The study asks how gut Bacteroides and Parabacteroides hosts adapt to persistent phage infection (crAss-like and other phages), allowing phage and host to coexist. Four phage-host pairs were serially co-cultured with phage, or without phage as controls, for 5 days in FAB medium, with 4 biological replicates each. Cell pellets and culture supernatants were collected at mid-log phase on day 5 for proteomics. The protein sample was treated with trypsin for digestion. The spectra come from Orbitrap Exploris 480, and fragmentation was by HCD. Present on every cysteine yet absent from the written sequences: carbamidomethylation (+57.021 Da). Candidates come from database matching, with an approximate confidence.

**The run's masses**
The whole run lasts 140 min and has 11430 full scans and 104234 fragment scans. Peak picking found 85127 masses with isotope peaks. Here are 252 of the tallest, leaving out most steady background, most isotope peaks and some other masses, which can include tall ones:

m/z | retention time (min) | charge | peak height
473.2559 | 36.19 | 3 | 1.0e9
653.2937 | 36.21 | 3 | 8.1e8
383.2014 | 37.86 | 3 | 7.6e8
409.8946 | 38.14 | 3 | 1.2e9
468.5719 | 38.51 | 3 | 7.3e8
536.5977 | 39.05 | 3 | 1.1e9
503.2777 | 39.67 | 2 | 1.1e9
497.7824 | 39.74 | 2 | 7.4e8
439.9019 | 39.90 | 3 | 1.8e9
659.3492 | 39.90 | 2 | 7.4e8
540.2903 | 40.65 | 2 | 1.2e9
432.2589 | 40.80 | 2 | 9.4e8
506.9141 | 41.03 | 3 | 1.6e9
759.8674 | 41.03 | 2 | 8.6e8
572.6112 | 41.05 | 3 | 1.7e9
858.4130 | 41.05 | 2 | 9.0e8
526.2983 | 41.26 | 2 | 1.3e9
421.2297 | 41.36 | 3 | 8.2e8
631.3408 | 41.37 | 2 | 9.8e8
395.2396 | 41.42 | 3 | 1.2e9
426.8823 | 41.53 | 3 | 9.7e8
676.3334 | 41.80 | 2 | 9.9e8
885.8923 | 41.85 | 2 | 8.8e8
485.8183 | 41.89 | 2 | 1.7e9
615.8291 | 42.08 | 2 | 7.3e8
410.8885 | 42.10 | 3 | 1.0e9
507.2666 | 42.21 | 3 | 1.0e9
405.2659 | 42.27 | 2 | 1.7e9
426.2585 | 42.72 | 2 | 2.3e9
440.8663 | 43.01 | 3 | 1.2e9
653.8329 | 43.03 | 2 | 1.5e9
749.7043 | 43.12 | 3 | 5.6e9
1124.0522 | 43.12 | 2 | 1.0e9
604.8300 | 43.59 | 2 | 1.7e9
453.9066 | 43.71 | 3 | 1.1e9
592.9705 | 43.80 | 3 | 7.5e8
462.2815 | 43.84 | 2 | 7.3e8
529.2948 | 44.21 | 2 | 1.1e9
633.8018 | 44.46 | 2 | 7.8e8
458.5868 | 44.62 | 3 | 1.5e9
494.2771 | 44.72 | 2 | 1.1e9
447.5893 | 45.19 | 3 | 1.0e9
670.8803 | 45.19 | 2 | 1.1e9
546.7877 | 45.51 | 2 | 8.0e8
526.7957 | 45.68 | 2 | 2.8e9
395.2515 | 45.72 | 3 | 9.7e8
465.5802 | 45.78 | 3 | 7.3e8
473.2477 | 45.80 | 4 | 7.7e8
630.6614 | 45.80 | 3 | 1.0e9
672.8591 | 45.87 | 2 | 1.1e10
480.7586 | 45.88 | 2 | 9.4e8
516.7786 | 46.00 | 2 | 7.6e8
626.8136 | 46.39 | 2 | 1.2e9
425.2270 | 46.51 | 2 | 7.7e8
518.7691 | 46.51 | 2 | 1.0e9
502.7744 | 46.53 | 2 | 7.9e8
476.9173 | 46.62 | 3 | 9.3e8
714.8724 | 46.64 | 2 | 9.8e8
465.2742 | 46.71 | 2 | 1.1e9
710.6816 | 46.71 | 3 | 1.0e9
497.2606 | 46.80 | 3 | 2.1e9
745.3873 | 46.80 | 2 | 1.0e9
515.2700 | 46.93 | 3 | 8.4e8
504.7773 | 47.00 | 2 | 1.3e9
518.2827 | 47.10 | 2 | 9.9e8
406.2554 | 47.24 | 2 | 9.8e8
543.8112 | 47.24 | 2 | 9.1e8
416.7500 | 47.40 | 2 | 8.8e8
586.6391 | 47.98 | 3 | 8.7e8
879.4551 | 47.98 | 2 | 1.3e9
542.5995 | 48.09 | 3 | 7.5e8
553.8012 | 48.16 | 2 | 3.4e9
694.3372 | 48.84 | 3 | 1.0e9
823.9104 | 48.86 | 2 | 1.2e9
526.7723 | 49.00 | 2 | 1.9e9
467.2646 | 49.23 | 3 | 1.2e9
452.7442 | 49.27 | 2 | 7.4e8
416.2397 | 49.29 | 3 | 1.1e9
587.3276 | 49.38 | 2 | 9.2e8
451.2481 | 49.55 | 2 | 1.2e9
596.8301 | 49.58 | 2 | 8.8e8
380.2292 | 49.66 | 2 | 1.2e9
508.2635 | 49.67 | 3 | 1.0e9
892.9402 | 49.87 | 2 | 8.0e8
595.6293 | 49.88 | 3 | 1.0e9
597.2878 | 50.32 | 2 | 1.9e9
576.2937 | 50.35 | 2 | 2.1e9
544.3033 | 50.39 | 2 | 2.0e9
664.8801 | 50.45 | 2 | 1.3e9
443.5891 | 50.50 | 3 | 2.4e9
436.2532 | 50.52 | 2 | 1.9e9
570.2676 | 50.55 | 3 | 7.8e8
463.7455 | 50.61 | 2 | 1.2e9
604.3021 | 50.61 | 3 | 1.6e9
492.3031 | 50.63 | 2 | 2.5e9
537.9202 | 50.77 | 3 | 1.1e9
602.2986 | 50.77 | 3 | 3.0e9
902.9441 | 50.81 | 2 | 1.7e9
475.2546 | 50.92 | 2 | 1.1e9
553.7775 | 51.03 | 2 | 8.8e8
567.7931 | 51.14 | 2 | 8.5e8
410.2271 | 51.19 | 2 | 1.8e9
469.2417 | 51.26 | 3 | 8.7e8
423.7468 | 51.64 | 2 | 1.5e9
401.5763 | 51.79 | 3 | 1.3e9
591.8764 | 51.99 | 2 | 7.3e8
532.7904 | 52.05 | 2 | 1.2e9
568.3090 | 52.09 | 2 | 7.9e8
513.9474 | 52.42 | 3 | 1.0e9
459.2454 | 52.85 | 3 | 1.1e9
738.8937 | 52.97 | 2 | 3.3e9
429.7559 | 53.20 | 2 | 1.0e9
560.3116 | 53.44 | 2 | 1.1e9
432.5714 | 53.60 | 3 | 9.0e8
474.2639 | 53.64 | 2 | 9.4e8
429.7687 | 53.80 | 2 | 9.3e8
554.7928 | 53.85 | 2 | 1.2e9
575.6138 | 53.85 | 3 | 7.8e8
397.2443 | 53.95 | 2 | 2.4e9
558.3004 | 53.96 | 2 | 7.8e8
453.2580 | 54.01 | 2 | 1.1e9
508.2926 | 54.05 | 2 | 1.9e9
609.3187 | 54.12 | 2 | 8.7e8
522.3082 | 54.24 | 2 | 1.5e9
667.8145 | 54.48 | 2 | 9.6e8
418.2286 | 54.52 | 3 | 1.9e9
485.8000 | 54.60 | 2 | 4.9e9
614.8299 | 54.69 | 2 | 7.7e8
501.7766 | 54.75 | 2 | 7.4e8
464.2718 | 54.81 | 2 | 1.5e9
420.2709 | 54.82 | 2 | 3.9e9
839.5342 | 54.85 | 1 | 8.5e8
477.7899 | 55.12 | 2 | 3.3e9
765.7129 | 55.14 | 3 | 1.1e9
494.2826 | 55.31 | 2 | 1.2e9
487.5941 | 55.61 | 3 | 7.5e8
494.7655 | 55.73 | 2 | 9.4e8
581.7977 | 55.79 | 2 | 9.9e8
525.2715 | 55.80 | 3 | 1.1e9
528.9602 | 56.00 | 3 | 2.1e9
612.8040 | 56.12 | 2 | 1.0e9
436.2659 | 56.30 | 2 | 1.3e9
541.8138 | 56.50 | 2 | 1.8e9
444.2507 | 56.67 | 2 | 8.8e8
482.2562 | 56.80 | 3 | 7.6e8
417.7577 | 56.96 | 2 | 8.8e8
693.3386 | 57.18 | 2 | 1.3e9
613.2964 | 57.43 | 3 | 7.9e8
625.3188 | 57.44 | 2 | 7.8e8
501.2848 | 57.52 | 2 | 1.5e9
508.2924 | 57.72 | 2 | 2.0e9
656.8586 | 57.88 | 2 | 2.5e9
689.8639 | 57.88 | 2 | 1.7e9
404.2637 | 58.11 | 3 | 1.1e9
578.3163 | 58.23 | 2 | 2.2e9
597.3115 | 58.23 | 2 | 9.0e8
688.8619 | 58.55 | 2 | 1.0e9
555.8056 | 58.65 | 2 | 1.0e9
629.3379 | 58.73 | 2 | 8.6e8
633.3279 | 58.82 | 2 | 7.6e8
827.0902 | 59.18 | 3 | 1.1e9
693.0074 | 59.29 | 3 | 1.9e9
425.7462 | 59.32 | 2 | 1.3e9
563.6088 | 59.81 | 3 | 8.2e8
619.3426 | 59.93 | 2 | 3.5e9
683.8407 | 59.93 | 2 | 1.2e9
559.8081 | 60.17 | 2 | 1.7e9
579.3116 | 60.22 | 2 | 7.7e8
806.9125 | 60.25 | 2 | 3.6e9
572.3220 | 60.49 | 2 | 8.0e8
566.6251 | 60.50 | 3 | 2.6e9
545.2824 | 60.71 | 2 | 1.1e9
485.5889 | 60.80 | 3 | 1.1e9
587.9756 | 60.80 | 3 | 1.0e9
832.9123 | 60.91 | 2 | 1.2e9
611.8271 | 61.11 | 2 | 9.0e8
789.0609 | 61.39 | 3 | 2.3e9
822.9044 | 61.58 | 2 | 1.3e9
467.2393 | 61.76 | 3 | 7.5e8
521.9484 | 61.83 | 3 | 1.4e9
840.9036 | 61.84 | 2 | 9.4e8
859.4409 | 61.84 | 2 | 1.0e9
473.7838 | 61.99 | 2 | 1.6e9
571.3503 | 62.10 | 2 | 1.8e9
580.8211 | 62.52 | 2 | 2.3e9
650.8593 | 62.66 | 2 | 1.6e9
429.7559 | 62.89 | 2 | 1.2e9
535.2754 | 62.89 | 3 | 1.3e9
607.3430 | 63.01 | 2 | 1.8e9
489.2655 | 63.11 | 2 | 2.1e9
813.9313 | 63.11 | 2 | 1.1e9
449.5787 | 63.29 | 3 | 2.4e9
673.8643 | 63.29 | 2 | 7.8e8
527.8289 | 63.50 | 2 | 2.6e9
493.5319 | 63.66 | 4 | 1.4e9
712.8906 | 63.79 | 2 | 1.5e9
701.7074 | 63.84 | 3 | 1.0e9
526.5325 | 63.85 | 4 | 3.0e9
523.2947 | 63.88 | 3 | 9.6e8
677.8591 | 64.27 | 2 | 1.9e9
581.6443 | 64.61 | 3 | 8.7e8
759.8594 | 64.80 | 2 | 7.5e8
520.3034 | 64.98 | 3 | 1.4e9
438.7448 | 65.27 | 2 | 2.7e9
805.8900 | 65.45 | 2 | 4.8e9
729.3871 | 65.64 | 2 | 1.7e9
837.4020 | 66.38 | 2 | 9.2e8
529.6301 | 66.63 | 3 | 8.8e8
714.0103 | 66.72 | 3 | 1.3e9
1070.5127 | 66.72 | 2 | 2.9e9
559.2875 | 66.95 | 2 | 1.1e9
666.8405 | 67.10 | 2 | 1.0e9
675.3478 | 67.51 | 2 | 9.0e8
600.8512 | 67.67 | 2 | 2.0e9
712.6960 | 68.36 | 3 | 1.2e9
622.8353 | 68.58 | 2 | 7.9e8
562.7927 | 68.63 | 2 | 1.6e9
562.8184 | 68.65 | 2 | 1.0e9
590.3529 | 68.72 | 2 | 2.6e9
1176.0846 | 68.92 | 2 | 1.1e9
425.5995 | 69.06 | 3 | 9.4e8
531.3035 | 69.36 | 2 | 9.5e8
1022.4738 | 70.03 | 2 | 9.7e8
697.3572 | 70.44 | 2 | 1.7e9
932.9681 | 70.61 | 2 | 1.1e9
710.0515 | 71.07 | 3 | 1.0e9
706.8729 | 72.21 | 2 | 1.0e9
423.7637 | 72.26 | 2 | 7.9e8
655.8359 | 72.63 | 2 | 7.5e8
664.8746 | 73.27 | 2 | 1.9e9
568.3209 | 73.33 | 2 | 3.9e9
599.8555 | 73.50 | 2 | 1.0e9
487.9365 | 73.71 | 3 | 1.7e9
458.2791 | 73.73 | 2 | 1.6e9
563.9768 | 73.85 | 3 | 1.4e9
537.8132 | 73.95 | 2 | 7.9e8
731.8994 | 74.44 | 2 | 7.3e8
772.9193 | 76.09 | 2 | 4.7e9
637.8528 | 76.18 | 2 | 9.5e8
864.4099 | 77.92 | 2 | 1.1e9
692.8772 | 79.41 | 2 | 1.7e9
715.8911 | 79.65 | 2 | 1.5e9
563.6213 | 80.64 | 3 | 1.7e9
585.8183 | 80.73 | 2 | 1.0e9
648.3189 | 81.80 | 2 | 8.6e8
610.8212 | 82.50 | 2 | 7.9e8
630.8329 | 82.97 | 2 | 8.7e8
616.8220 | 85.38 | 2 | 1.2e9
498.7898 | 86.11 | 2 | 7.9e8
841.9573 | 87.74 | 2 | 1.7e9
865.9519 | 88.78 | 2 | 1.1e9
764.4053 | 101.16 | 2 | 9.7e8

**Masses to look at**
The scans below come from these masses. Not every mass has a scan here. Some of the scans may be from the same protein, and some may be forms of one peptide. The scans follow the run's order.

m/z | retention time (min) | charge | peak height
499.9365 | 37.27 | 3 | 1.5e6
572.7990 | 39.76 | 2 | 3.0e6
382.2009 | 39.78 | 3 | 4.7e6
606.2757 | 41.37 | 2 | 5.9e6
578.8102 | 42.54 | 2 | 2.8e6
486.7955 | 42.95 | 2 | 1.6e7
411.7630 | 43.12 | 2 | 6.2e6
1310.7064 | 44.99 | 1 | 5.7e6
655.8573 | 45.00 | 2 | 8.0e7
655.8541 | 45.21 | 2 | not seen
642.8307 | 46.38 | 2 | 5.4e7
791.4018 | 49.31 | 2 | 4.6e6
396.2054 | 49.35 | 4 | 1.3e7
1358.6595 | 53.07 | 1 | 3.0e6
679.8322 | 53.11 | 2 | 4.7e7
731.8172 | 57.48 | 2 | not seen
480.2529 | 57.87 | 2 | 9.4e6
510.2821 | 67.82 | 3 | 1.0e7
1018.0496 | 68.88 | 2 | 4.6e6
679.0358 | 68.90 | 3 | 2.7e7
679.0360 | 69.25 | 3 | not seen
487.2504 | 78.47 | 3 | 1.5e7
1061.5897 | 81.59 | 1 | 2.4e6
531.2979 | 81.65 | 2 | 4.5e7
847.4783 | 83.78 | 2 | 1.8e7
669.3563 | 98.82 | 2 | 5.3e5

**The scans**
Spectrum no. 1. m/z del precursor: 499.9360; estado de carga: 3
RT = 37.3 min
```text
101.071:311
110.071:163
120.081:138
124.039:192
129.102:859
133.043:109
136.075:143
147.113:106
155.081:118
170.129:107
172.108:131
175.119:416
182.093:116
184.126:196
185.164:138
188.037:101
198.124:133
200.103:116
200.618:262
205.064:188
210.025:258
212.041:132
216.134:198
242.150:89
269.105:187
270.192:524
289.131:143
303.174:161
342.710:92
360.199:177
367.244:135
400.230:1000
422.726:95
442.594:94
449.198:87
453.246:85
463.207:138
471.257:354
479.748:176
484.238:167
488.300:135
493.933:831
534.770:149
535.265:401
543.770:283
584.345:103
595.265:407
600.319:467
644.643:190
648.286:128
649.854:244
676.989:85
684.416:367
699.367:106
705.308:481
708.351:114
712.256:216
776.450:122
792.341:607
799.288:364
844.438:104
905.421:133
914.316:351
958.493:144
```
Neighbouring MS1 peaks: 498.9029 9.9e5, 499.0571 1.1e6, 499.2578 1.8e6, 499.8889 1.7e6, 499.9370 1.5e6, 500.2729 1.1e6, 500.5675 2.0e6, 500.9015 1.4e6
Matches:
1. QAVLQNCPVKGQR	99%
From: GP-PDE domain-containing protein (DWX27_18490, A0AAQ0LLX4, Bacteroides intestinalis)
What each peak is: a1 101.071, C(cam) immonium 133.043, a2 172.108, y1 175.119, b2-H2O 182.093, b2 200.103, y2 303.174, y6++ 342.710, y3 360.199, y7++ 422.726, y8++ 479.748, prec-H2O+++ 493.933, y9-NH3++ 535.265, y10++ 600.319, y11++ 649.854, y6 684.416, y7 844.438, y8 958.493
Looks chimeric with: HMPTQLSGGQCQR, 3+, precursor 500.57. Ions: b2 269.105, y3 463.207, b5 595.265, y5 648.286, y6 705.308, b6 708.351, y7 792.341, y8 905.421

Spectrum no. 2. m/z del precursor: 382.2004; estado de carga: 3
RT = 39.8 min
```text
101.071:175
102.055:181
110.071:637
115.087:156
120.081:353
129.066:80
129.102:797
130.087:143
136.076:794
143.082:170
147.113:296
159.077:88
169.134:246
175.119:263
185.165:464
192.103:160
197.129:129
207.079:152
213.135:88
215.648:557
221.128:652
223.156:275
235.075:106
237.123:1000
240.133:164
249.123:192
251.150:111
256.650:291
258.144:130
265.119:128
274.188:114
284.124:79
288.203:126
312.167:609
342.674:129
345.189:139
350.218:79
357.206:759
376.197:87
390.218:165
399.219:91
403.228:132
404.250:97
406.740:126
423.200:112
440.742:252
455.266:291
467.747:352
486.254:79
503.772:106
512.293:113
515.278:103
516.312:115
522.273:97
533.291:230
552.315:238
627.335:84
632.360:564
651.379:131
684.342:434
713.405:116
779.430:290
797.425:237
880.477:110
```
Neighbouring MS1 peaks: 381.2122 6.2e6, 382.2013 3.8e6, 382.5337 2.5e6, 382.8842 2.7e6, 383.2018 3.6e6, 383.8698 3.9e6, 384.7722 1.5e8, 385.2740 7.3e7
Matches:
1. TYTFVEKEK	99%
From: DUF5117 domain-containing protein (DWZ95_10335, A0A415N9B0, Bacteroides intestinalis)
What each peak is: E immonium 102.055, F immonium 120.081, y1-H2O 129.102, y1-NH3 130.087, Y immonium 136.076, y1 147.113, a2 237.123, y2-H2O 258.144, b2 265.119, prec-H2O+++ 376.197, y6++ 390.218, y3 404.250, y7++ 440.742, int VEKE 486.254, y4-H2O 515.278, y8++ 522.273, y4 533.291, y5 632.360, y6 779.430, y7 880.477
Looks chimeric with: IVHIGDSHIR, 3+, precursor 382.88. Ions: y1 175.119, y2 288.203, b3 350.218, y4 512.293, y6 684.342, y7 797.425

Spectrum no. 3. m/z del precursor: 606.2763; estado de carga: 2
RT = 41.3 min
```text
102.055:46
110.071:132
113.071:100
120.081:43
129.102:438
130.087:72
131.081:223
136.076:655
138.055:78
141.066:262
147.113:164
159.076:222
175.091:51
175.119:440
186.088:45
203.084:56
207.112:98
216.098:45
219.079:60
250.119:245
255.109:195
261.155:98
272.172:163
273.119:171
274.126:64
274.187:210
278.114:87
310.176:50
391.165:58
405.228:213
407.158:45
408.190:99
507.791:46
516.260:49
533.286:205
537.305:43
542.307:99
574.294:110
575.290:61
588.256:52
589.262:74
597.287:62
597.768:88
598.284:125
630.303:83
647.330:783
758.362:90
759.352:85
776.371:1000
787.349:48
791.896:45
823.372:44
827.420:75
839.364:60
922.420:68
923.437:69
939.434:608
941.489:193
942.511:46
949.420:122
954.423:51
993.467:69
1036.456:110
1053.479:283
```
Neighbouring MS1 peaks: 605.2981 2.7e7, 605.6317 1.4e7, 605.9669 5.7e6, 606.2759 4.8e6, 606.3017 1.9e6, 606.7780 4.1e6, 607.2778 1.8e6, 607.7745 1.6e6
Matches:
1. GTNYENQMVR	99%
From: DUF5117 domain-containing protein (DWZ95_10335, A0A415N9B0, Bacteroides intestinalis)
What each peak is: E immonium 102.055, a2 131.081, Y immonium 136.076, b2-H2O 141.066, b2 159.076, y1 175.119, int TN 216.098, int NY-CO 250.119, b3-H2O 255.109, b3 273.119, y2 274.187, int NY 278.114, y3 405.228, int NYE 407.158, y4-NH3 516.260, y4 533.286, prec-NH3++ 597.768, y5-NH3 630.303, y5 647.330, y6-H2O 758.362, y6-NH3 759.352, y6 776.371, y7 939.434, y8-NH3 1036.456, y8 1053.479

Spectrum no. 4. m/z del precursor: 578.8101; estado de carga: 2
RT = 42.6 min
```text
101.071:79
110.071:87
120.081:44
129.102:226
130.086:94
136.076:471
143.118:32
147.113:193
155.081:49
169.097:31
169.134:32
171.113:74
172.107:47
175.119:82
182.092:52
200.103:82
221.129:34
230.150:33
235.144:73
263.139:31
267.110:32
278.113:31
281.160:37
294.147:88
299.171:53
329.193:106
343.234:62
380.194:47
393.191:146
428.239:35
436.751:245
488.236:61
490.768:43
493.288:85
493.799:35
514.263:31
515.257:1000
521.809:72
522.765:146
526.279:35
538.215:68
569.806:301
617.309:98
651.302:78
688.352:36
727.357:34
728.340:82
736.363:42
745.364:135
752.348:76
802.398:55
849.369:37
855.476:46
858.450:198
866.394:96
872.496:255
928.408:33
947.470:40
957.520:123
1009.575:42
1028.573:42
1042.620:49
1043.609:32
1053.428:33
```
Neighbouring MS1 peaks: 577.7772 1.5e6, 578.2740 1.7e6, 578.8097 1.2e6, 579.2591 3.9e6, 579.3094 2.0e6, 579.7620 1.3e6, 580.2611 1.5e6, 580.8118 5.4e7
Compared with scan 1, the neutral mass is about 341.18 Da lighter. Recurring here: scan 1's b2. Moved by the same mass: scan 1's y6 to 343.234 (y3 here), y8 to 617.309 (y5 here).
Matches:
1. QAVLQNCPVK	99%
From: GP-PDE domain-containing protein (DWX27_18490, A0AAQ0LLX4, Bacteroides intestinalis)
What each peak is: a1 101.071, y1-H2O 129.102, y1-NH3 130.086, y1 147.113, a2 172.107, b2-H2O 182.092, b2 200.103, b3-H2O 281.160, b3 299.171, y3 343.234, prec-H2O++ 569.806, y5 617.309, y6-NH3 728.340, y6 745.364, y7 858.450, y8 957.520
Looks chimeric with: AGYNTIEDM[+15.9949]K, 2+, precursor 579.26. Ions: y2 294.147, y4 538.215, y5 651.302, y6 752.348, y7 866.394

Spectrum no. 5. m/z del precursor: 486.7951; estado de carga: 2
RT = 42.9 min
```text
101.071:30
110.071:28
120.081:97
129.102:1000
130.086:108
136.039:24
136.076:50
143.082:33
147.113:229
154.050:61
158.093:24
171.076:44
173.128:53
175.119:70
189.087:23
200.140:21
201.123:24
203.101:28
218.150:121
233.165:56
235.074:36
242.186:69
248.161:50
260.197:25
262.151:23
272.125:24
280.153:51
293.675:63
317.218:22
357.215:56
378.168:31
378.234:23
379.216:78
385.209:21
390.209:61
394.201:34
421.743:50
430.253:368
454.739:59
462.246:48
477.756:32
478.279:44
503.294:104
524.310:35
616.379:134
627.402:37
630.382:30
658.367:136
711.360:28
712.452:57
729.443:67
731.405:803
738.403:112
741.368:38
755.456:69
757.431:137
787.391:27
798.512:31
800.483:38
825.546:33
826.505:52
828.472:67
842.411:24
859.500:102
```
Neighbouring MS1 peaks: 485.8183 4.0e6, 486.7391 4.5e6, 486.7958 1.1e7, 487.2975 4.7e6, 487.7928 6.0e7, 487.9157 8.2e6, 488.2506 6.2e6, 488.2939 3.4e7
Matches:
1. IKDLLQSR	98%
From: DUF5117 domain-containing protein (DWZ95_10335, A0A415N9B0, Bacteroides intestinalis)
What each peak is: Q immonium 101.071, y1-NH3 158.093, y1 175.119, b2 242.186, y2 262.151, b3 357.215, y3 390.209, y7-NH3++ 421.743, y7++ 430.253, prec-NH3++ 478.279, y4 503.294, y5 616.379, y6 731.405, y7 859.500

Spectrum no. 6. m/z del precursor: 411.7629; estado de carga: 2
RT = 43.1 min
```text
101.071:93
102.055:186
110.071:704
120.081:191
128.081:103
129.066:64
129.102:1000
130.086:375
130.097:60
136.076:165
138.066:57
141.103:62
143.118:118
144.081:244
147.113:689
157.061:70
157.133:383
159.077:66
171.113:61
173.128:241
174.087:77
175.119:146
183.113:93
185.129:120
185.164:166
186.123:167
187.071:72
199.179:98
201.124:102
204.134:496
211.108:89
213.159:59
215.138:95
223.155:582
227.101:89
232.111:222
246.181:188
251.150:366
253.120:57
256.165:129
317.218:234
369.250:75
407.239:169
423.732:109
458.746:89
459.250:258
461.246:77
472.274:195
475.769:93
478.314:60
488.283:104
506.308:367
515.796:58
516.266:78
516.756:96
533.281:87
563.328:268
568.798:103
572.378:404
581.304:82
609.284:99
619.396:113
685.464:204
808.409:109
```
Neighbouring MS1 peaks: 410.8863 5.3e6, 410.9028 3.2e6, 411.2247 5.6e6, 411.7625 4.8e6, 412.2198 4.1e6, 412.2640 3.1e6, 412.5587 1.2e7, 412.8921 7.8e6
Matches:
1. HIGVVIGK	99%
From: Acyltransferase (DWX27_06890, A0AAQ0LUN8, Bacteroides intestinalis)
What each peak is: H immonium 110.071, y1-H2O 129.102, y1-NH3 130.086, y1 147.113, y2-H2O 186.123, y2 204.134, a2 223.155, b2 251.150, int GVV 256.165, y3 317.218, int IGVV 369.250, b4 407.239, a5 478.314, b5 506.308, y6 572.378, b6 619.396, y7 685.464

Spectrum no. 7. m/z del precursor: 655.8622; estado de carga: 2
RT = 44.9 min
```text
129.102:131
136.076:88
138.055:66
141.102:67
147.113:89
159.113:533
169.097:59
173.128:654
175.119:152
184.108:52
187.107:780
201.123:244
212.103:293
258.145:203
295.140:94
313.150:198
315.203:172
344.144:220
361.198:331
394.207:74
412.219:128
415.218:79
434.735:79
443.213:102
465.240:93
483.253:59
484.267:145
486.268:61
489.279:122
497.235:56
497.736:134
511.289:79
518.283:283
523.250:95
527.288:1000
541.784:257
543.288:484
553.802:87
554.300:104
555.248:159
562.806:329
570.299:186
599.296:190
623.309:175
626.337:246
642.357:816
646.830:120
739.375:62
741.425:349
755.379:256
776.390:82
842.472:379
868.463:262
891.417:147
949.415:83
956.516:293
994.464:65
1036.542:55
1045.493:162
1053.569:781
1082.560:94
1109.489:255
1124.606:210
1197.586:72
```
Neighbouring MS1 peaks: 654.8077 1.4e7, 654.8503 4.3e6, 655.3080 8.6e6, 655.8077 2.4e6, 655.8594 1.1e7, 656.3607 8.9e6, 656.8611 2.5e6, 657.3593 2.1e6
Matches:
1. SVAPNTVVGGNPAK	90%
From: Acyltransferase (DWX27_06890, A0AAQ0LUN8, Bacteroides intestinalis)
What each peak is: y1-H2O 129.102, y1 147.113, a2 159.113, b2-H2O 169.097, int PN-CO 184.108, b2 187.107, y2-NH3 201.123, int PN 212.103, b3 258.145, int PNT-H2O 295.140, int PNT 313.150, y3 315.203, y4-NH3 412.219, y5 486.268, int PNTVV 511.289, y11-H2O++ 518.283, y11++ 527.288, y6 543.288, y12-H2O++ 553.802, y12-H2O++ isotope 554.300, y12++ 562.806, y7 642.357, y8 741.425, y9 842.472, y10 956.516, y11-NH3 1036.542, y11 1053.569, y12 1124.606

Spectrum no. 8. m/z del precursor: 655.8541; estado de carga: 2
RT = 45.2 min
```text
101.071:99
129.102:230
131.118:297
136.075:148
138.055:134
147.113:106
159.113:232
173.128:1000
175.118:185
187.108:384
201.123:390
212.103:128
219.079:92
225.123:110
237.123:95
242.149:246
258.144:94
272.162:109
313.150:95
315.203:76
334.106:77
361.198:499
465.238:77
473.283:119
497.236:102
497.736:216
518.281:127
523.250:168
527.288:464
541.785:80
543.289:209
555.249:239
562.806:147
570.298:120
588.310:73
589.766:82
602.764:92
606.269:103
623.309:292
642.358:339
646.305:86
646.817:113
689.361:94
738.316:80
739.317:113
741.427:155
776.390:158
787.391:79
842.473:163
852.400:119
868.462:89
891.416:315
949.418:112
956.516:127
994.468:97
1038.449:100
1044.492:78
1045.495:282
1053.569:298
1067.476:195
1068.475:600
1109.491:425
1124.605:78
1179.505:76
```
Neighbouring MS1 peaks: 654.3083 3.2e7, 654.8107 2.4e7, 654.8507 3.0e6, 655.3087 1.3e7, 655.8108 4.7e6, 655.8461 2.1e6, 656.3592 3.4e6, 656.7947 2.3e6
Same precursor as scan 7 and at about the same time. Shared peaks include scan 7's y7, y8, y9, y10, y11, y11++, y12 and y12++.
Matches:
1. SVAPNTVVGGNPAK	99%
From: Acyltransferase (DWX27_06890, A0AAQ0LUN8, Bacteroides intestinalis)
What each peak is: y1-H2O 129.102, y1 147.113, a2 159.113, b2 187.108, y2-NH3 201.123, b3 258.144, int PNT 313.150, y3 315.203, y11-H2O++ 518.281, y11++ 527.288, y6 543.289, y12++ 562.806, y7 642.358, y8 741.427, y9 842.473, y10 956.516, y11 1053.569, y12 1124.605

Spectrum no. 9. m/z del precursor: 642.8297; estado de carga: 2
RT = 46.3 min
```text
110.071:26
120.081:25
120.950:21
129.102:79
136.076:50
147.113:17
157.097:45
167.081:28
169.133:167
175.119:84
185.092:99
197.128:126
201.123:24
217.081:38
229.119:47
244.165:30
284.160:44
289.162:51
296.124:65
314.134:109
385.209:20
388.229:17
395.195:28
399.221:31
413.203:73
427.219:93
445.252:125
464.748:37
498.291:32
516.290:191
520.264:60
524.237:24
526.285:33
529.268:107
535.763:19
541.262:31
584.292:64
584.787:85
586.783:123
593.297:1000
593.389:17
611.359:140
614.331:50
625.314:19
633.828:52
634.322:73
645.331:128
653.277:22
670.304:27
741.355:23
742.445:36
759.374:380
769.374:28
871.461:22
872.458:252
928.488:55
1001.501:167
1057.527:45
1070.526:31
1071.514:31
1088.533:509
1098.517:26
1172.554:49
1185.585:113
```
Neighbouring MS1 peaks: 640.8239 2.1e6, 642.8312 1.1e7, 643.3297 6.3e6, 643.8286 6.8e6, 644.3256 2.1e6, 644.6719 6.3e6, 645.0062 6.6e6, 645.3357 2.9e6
Matches:
1. VPSELNEAGVNR	99%
From: DUF5117 domain-containing protein (DWZ95_10335, A0A415N9B0, Bacteroides intestinalis)
What each peak is: int GV-CO 129.102, int GV 157.097, int PS-H2O 167.081, a2 169.133, y1 175.119, int PS 185.092, b2 197.128, int SE 217.081, b3 284.160, y2 289.162, int PSE-H2O 296.124, int PSE 314.134, a4 385.209, y3 388.229, b4-H2O 395.195, b4 413.203, int PSEL 427.219, y4 445.252, a5 498.291, y5 516.290, b5 526.285, y10-H2O++ 535.763, int PSELN 541.262, y11-H2O++ 584.292, y11-NH3++ 584.787, y11++ 593.297, prec-H2O++ 633.828, prec-NH3++ 634.322, y6 645.331, int PSELNE 670.304, y7 759.374, b7 769.374, y8 872.458, y9 1001.501, y10-H2O 1070.526, y10-NH3 1071.514, y10 1088.533, y11 1185.585

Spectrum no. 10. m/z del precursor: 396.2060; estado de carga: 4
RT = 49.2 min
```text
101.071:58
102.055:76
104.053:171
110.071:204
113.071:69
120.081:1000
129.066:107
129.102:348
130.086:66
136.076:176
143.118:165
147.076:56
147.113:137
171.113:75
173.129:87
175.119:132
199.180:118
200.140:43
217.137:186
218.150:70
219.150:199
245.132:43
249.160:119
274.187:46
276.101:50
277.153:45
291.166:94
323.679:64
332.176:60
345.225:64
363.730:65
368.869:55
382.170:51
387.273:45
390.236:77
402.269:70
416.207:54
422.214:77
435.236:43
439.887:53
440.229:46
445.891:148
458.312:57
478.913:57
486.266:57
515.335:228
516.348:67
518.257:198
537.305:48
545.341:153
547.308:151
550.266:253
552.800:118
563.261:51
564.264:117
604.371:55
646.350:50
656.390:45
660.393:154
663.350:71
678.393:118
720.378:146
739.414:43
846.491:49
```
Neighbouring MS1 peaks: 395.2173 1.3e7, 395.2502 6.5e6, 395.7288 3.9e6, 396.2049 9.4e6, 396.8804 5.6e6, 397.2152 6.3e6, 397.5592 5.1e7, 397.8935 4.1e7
Matches:
1. FVACHEVGHSLGLR	99%
From: DUF5117 domain-containing protein (DWZ95_10335, A0A415N9B0, Bacteroides intestinalis)
What each peak is: E immonium 102.055, H immonium 110.071, F immonium 120.081, y1 175.119, a2 219.150, y3 345.225, y10+++ 368.869, y11+++ 422.214, y12+++ 445.891, y4 458.312, y13+++ 478.913, y5 545.341, y10++ 552.800, y7 739.414

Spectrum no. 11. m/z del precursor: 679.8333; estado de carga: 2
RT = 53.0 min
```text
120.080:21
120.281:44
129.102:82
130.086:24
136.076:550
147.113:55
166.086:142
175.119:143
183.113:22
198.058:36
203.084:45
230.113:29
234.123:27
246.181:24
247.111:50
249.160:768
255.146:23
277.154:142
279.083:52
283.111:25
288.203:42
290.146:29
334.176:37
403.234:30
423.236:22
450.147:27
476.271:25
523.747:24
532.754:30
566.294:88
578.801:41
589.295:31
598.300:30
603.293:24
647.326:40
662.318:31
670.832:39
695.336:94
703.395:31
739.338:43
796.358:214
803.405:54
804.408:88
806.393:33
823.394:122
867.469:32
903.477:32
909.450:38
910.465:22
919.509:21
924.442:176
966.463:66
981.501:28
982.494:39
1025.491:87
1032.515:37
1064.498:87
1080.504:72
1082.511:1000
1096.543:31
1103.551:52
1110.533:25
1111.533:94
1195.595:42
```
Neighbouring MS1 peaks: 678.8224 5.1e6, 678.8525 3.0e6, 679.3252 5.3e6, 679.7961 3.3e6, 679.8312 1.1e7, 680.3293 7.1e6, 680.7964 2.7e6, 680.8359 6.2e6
Matches:
1. YIGTTQEYIDR	99%
From: Acyltransferase (DWX27_06890, A0AAQ0LUN8, Bacteroides intestinalis)
What each peak is: Y immonium 136.076, y1 175.119, int TQ 230.113, a2 249.160, b2 277.154, y2 290.146, b3 334.176, y3 403.234, y9-H2O++ 532.754, y4 566.294, y10-H2O++ 589.295, y10++ 598.300, prec-H2O++ 670.832, y5 695.336, y6 823.394, y7 924.442, y8 1025.491, y9-H2O 1064.498, y9 1082.511, y10 1195.595
Looks chimeric with: M[+15.9949]MNGIGGSGDFTR, 2+, precursor 679.79. Ions: b2 279.083, y3 423.236, b4 450.147, y7 739.338, y8 796.358, y10 966.463, y11 1080.504

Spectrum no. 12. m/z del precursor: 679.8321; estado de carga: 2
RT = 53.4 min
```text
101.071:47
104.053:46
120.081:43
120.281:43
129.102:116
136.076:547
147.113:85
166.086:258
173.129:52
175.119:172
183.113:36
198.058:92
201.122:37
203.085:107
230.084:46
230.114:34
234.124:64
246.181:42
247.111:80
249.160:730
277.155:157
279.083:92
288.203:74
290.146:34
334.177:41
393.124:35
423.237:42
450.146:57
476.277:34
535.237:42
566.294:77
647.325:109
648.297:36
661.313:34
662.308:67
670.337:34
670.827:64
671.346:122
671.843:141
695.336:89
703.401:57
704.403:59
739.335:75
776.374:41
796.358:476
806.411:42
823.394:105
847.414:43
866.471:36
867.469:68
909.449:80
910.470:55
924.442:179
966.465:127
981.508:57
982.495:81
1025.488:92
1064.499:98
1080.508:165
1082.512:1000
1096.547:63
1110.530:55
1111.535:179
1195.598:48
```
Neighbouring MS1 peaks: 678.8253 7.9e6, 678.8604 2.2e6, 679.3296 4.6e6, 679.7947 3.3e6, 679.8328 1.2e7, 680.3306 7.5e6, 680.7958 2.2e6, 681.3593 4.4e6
Same precursor as scan 11 and at about the same time. Recurring here: scan 11's y2, y4, y5, y6, y7, y8, y9 and y10.
Matches:
1. YIGTTQEYIDR	99%
From: Acyltransferase (DWX27_06890, A0AAQ0LUN8, Bacteroides intestinalis)
What each peak is: Q immonium 101.071, Y immonium 136.076, y1 175.119, int TQ 230.114, a2 249.160, b2 277.155, y2 290.146, b3 334.177, y4 566.294, prec-H2O++ 670.827, y5 695.336, y6 823.394, y7 924.442, y8 1025.488, y9-H2O 1064.499, y9 1082.512, y10 1195.598
Looks chimeric with: M[+15.9949]MNGIGGSGDFTR, 2+, precursor 679.79. Ions: b2 279.083, b3 393.124, y3 423.237, b4 450.146, y7 739.335, y8 796.358, y9 909.449, y10 966.465, y11 1080.508

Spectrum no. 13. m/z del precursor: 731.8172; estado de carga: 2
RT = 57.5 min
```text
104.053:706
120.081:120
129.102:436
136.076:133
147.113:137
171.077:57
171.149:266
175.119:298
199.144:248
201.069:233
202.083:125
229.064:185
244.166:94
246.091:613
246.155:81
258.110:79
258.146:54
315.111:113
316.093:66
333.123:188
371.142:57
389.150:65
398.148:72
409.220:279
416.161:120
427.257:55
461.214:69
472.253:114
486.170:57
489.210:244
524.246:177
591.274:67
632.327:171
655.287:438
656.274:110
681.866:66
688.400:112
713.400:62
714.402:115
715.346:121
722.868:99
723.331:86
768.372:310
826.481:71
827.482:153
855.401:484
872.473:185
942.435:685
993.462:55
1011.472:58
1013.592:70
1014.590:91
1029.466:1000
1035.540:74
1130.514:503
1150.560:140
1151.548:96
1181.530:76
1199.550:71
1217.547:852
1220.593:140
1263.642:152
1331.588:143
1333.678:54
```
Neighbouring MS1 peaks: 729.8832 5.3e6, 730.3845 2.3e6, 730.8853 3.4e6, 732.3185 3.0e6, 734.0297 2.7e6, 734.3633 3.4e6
Matches:
1. MNSTSSSIMDYAR	99%
From: DUF5117 domain-containing protein (DWZ95_10335, A0A415N9B0, Bacteroides intestinalis)
What each peak is: M immonium 104.053, Y immonium 136.076, y1 175.119, int NS 202.083, b2-NH3 229.064, b2 246.091, y2 246.155, b3-H2O 315.111, b3-NH3 316.093, b3 333.123, y3 409.220, b4-H2O 416.161, y4 524.246, y5 655.287, y6 768.372, y7 855.401, y8 942.435, y9 1029.466, y10 1130.514, y11 1217.547, y12 1331.588
Looks chimeric with: VVIDYPKLEEEK, 2+, precursor 731.40. Ions: y1 147.113, b2 199.144, b4 427.257, y7 872.473, y8 1035.540, y9 1150.560, y10 1263.642

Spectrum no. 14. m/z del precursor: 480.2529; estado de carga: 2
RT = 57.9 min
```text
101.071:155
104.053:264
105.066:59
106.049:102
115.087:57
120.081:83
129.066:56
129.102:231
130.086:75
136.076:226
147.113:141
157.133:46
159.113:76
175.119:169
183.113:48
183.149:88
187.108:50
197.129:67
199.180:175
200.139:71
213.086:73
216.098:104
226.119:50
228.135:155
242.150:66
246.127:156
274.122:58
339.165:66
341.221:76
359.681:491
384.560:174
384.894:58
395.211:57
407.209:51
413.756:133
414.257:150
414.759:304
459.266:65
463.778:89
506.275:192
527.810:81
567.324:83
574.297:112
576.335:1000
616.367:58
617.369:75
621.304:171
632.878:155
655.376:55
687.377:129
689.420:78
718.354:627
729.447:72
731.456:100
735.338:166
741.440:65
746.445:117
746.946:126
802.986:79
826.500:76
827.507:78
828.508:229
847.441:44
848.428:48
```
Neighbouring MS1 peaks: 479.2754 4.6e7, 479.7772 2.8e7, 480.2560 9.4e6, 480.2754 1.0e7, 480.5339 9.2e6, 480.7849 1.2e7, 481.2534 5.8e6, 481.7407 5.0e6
Matches:
1. GALPDVMTR	99%
From: DUF5117 domain-containing protein (DWZ95_10335, A0A415N9B0, Bacteroides intestinalis)
What each peak is: a2 101.071, M immonium 104.053, b2 129.066, y1 175.119, b3 242.150, y6++ 359.681, y3 407.209, y4 506.275, y5 621.304, y6 718.354

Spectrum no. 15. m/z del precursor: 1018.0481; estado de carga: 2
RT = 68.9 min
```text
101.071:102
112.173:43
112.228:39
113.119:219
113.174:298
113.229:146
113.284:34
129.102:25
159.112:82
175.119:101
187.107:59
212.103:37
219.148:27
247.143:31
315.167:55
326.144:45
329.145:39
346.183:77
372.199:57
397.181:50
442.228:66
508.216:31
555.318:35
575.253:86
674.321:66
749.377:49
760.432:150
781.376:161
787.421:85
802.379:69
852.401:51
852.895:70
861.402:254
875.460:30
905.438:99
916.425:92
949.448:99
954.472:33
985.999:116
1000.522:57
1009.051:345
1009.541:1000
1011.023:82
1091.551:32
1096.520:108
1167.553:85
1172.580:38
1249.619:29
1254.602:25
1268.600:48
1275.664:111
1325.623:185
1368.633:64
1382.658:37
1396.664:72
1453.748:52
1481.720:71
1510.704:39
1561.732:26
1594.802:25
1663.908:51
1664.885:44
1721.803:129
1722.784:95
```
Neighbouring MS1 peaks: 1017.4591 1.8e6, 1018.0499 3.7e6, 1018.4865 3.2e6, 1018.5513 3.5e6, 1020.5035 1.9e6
Matches:
1. QSRPLPLAPAEDAISQSVR	90%
From: DUF5117 domain-containing protein (DWZ95_10335, A0A415N9B0, Bacteroides intestinalis)
What each peak is: a1 101.071, y1 175.119, b3 372.199, y7 760.432, y8 875.460, prec-H2O++ 1009.051, prec-NH3++ 1009.541, y11 1172.580, b12 1275.664, y14 1453.748, y16 1663.908
Looks chimeric with: SVQPNNAGTAFFQVNDGNR, 2+, precursor 1018.48. Ions: b2 187.107, b3 315.167, y3 346.183, y5 575.253, y6 674.321, y7 802.379, y8 949.448, y9 1096.520, y10 1167.553, y11 1268.600, y12 1325.623, y13 1396.664, y14 1510.704, y16 1721.803

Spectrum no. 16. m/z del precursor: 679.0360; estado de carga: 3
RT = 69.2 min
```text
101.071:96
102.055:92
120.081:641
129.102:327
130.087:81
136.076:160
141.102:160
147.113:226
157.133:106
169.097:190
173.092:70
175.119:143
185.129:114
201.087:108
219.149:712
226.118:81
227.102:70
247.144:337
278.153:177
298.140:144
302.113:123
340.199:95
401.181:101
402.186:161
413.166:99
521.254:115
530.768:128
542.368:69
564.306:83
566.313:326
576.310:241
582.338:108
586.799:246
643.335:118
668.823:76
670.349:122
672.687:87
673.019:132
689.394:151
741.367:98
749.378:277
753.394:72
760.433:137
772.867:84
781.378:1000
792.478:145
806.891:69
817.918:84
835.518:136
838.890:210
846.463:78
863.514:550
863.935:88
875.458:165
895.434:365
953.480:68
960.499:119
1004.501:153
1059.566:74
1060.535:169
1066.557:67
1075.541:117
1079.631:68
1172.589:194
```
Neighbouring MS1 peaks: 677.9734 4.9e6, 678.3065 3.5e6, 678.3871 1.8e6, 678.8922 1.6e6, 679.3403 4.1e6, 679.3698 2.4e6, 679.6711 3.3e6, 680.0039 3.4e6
The same neutral mass as scan 15, in a different charge state and at about the same time. Recurring here: scan 15's y1, y7, y8 and y11.
Matches:
1. QSRPLPLAPAEDAISQSVR	99%
From: DUF5117 domain-containing protein (DWZ95_10335, A0A415N9B0, Bacteroides intestinalis)
What each peak is: a1 101.071, E immonium 102.055, y1 175.119, int PAE 298.140, b6++ 340.199, int PAED 413.166, y5 576.310, b5 582.338, y11++ 586.799, y13-NH3++ 670.349, y6 689.394, y7 760.433, b7 792.478, a8 835.518, b8 863.514, y8 875.458, y9 1004.501, y10 1075.541, y11 1172.589

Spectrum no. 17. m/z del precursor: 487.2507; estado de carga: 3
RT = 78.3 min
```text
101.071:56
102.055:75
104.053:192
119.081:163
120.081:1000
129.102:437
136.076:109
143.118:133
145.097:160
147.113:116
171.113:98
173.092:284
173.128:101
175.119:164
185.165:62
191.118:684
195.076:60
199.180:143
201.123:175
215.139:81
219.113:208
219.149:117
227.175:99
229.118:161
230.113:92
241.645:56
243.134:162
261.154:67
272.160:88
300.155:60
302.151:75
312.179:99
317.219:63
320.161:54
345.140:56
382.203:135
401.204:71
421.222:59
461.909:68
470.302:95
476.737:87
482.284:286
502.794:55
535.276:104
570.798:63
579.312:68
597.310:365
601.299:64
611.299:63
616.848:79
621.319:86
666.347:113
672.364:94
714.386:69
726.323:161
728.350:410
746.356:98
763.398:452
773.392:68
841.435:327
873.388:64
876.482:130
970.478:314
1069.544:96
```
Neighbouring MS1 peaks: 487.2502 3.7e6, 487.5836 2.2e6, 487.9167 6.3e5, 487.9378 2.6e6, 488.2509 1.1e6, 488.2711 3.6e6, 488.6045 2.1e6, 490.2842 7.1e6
Matches:
1. AFTAVELMDGLHR	99%
From: DUF5117 domain-containing protein (DWZ95_10335, A0A415N9B0, Bacteroides intestinalis)
What each peak is: E immonium 102.055, M immonium 104.053, F immonium 120.081, int AV-CO 143.118, int TA-CO 145.097, int AV 171.113, int TA 173.092, y1 175.119, a2 191.118, int VE-CO 201.123, int EL-CO 215.139, b2 219.113, int VE 229.118, y4++ 241.645, int EL 243.134, int TAV 272.160, int AVE 300.155, b3-H2O 302.151, y2 312.179, b3 320.161, int TAVE 401.204, y7++ 421.222, y8-H2O++ 476.737, y4 482.284, y9++ 535.276, y10++ 570.798, y5 597.310, b6-H2O 601.299, y11++ 621.319, b7-H2O 714.386, y6 728.350, y7 841.435, y8 970.478, y9 1069.544
Looks chimeric with: TQDIKLPSFDGLK, 3+, precursor 487.94. Ions: y1 147.113, b2 230.113, y3 317.219, b3 345.140, y5 579.312, y6 666.347, y7 763.398, y8 876.482

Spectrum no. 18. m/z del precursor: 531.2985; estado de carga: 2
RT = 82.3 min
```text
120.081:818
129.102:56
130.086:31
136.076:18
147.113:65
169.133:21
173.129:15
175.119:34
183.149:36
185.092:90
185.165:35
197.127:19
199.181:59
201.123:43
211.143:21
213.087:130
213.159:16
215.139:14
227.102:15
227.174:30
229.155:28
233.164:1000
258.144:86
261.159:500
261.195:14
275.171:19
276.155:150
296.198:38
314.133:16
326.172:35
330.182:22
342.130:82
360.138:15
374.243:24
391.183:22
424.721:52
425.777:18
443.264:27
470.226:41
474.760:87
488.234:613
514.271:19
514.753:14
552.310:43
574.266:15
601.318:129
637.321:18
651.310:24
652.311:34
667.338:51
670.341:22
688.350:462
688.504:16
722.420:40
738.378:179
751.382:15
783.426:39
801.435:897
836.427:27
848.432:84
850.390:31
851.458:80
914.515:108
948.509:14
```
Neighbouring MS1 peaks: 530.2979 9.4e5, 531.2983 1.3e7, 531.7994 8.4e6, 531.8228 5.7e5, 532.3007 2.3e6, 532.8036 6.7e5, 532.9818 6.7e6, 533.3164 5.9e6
Matches:
1. FLLSLPDEK	99%
From: Acyltransferase (DWX27_06890, A0AAQ0LUN8, Bacteroides intestinalis)
What each peak is: F immonium 120.081, y1-H2O 129.102, y1-NH3 130.086, y1 147.113, int LS-CO 173.129, int LP-CO 183.149, int PD-CO 185.092, int LL-CO 199.181, int LS 201.123, int LP 211.143, int PD 213.087, int LL 227.174, a2 233.164, y2-H2O 258.144, b2 261.159, y2 276.155, int LPD 326.172, int PDE 342.130, b3 374.243, y3 391.183, b4-H2O 443.264, y4-H2O 470.226, y4 488.234, y5 601.318, y6-H2O 670.341, y6 688.350, y7-H2O 783.426, y7 801.435, y8 914.515

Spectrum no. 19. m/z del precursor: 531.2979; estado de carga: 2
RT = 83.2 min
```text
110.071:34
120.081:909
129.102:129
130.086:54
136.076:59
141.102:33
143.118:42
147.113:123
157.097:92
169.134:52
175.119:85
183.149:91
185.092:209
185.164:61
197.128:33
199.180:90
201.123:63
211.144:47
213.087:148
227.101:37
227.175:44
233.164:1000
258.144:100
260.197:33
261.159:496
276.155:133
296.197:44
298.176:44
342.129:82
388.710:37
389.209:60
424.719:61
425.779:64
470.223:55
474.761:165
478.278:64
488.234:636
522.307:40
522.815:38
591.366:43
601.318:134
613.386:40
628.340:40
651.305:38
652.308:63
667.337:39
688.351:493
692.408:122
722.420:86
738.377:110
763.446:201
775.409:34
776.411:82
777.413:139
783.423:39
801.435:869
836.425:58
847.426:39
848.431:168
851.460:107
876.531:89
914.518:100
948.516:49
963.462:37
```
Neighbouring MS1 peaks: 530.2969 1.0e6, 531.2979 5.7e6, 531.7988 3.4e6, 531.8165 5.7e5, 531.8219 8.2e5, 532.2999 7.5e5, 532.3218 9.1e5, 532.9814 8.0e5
Same precursor as scan 18. Shared peaks include that scan's b2, y1, y2, y4, y5, y6, y7 and y8.
Matches:
1. FLLSLPDEK	99%
From: Acyltransferase (DWX27_06890, A0AAQ0LUN8, Bacteroides intestinalis)
What each peak is: F immonium 120.081, y1-H2O 129.102, y1-NH3 130.086, y1 147.113, int LP-CO 183.149, int PD-CO 185.092, int LL-CO 199.180, int LS 201.123, int LP 211.144, int PD 213.087, int LL 227.175, a2 233.164, y2-H2O 258.144, b2 261.159, y2 276.155, int SLP 298.176, int PDE 342.129, y4-H2O 470.223, y4 488.234, y5 601.318, y6 688.351, y7-H2O 783.423, y7 801.435, y8 914.518

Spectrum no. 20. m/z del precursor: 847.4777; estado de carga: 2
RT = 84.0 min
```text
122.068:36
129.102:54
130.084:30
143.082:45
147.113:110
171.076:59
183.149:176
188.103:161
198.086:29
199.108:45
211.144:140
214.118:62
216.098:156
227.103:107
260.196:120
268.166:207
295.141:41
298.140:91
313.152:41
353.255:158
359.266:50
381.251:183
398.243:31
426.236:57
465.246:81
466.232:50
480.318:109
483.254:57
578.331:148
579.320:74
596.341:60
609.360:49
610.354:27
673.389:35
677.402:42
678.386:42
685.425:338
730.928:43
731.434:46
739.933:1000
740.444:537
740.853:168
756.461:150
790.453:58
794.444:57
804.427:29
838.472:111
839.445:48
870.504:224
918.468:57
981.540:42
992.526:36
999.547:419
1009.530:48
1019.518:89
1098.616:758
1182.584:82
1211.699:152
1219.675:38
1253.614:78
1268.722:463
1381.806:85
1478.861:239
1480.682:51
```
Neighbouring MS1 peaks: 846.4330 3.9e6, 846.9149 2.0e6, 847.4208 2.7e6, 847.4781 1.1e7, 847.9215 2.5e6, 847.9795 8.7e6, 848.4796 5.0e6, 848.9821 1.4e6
Matches:
1. NTPLGIVENAPTQVLK	99%
From: DUF5117 domain-containing protein (DWZ95_10335, A0A415N9B0, Bacteroides intestinalis)
What each peak is: y1-H2O 129.102, y1-NH3 130.084, y1 147.113, int PL-CO 183.149, a2 188.103, b2-H2O 198.086, int TP 199.108, int PL 211.144, b2 216.098, y2 260.196, int PLG 268.166, b3-H2O 295.141, b3 313.152, y3 359.266, int PLGI 381.251, a4 398.243, b4 426.236, b5-H2O 465.246, b5-NH3 466.232, int PLGIV 480.318, b5 483.254, b6-H2O 578.331, b6 596.341, int PLGIVE 609.360, b7-H2O 677.402, b7-NH3 678.386, y6 685.425, y14-H2O++ 730.928, y14-H2O++ isotope 731.434, y14++ 739.933, y7 756.461, y15++ 790.453, prec-H2O++ 838.472, y8 870.504, y9-H2O 981.540, y9 999.547, b10 1009.530, y10 1098.616, y11 1211.699, y12 1268.722, y13 1381.806, y14 1478.861

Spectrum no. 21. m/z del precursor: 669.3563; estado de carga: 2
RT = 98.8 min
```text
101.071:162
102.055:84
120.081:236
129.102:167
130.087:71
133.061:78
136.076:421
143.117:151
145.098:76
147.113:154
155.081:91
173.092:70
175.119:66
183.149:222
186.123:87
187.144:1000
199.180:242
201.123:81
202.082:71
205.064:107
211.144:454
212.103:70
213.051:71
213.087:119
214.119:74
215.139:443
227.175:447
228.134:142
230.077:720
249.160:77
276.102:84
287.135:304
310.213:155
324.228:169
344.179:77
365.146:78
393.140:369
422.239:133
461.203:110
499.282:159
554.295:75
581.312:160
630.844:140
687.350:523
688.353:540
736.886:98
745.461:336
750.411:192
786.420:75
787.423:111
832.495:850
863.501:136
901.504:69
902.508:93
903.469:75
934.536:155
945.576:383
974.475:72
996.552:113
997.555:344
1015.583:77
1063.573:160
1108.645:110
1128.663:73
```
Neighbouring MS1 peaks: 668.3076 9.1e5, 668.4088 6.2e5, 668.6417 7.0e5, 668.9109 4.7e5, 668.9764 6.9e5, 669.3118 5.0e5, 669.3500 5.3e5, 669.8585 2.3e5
Matches:
1. DNYISPLIAGFK	99%
From: DUF5117 domain-containing protein (DWZ95_10335, A0A415N9B0, Bacteroides intestinalis)
What each peak is: F immonium 120.081, y1-H2O 129.102, y1-NH3 130.087, Y immonium 136.076, y1 147.113, a2 202.082, b2-NH3 213.051, b2 230.077, int PLI 324.228, a3 365.146, b3 393.140, y4 422.239, y7 745.461, y8 832.495, y9 945.576, y10 1108.645

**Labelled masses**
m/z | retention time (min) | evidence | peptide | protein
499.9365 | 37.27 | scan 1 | QAVLQNCPVKGQR | GP-PDE domain-containing protein (A0AAQ0LLX4)
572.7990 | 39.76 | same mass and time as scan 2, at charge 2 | TYTFVEKEK | DUF5117 domain-containing protein (A0A415N9B0)
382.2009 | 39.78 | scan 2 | TYTFVEKEK | DUF5117 domain-containing protein (A0A415N9B0)
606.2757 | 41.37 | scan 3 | GTNYENQMVR | DUF5117 domain-containing protein (A0A415N9B0)
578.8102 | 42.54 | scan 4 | QAVLQNCPVK | GP-PDE domain-containing protein (A0AAQ0LLX4)
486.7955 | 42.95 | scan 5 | IKDLLQSR | DUF5117 domain-containing protein (A0A415N9B0)
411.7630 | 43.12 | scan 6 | HIGVVIGK | Acyltransferase (A0AAQ0LUN8)
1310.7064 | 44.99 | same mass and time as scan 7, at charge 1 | SVAPNTVVGGNPAK | Acyltransferase (A0AAQ0LUN8)
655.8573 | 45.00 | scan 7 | SVAPNTVVGGNPAK | Acyltransferase (A0AAQ0LUN8)
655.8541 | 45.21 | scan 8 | SVAPNTVVGGNPAK | Acyltransferase (A0AAQ0LUN8)
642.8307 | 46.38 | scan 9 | VPSELNEAGVNR | DUF5117 domain-containing protein (A0A415N9B0)
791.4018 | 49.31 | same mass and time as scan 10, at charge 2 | FVACHEVGHSLGLR | DUF5117 domain-containing protein (A0A415N9B0)
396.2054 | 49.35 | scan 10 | FVACHEVGHSLGLR | DUF5117 domain-containing protein (A0A415N9B0)
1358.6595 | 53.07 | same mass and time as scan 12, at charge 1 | YIGTTQEYIDR | Acyltransferase (A0AAQ0LUN8)
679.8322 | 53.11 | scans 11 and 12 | YIGTTQEYIDR | Acyltransferase (A0AAQ0LUN8)
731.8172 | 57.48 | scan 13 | MNSTSSSIMDYAR | DUF5117 domain-containing protein (A0A415N9B0)
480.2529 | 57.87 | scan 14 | GALPDVMTR | DUF5117 domain-containing protein (A0A415N9B0)
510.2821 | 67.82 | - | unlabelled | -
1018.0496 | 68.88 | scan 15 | QSRPLPLAPAEDAISQSVR | DUF5117 domain-containing protein (A0A415N9B0)
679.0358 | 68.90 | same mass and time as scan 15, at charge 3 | QSRPLPLAPAEDAISQSVR | DUF5117 domain-containing protein (A0A415N9B0)
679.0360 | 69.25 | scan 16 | QSRPLPLAPAEDAISQSVR | DUF5117 domain-containing protein (A0A415N9B0)
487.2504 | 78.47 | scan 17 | AFTAVELMDGLHR | DUF5117 domain-containing protein (A0A415N9B0)
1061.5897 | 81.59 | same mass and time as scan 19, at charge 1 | FLLSLPDEK | Acyltransferase (A0AAQ0LUN8)
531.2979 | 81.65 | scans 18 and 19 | FLLSLPDEK | Acyltransferase (A0AAQ0LUN8)
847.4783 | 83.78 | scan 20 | NTPLGIVENAPTQVLK | DUF5117 domain-containing protein (A0A415N9B0)
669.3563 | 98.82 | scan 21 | DNYISPLIAGFK | DUF5117 domain-containing protein (A0A415N9B0)

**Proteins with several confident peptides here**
- Scans 1 and 4: 2 peptides of GP-PDE domain-containing protein (DWX27_18490, A0AAQ0LLX4, Bacteroides intestinalis). These scans cover residues 730-742 of its 829 residues.
- Scans 2, 3, 5, 9, 10, 13, 14, 15, 16, 17, 20 and 21: 11 peptides of DUF5117 domain-containing protein (DWZ95_10335, A0A415N9B0, Bacteroides intestinalis). These scans cover residues 100-121, 135-165, 441-454, 477-489, 643-651, 684-699, 729-741, 750-758 and 843-850 of its 875 residues.
- Scans 6, 7, 8, 11, 12, 18 and 19: 4 peptides of Acyltransferase (DWX27_06890, A0AAQ0LUN8, Bacteroides intestinalis). These scans cover residues 25-32, 119-143 and 162-170 of its 174 residues.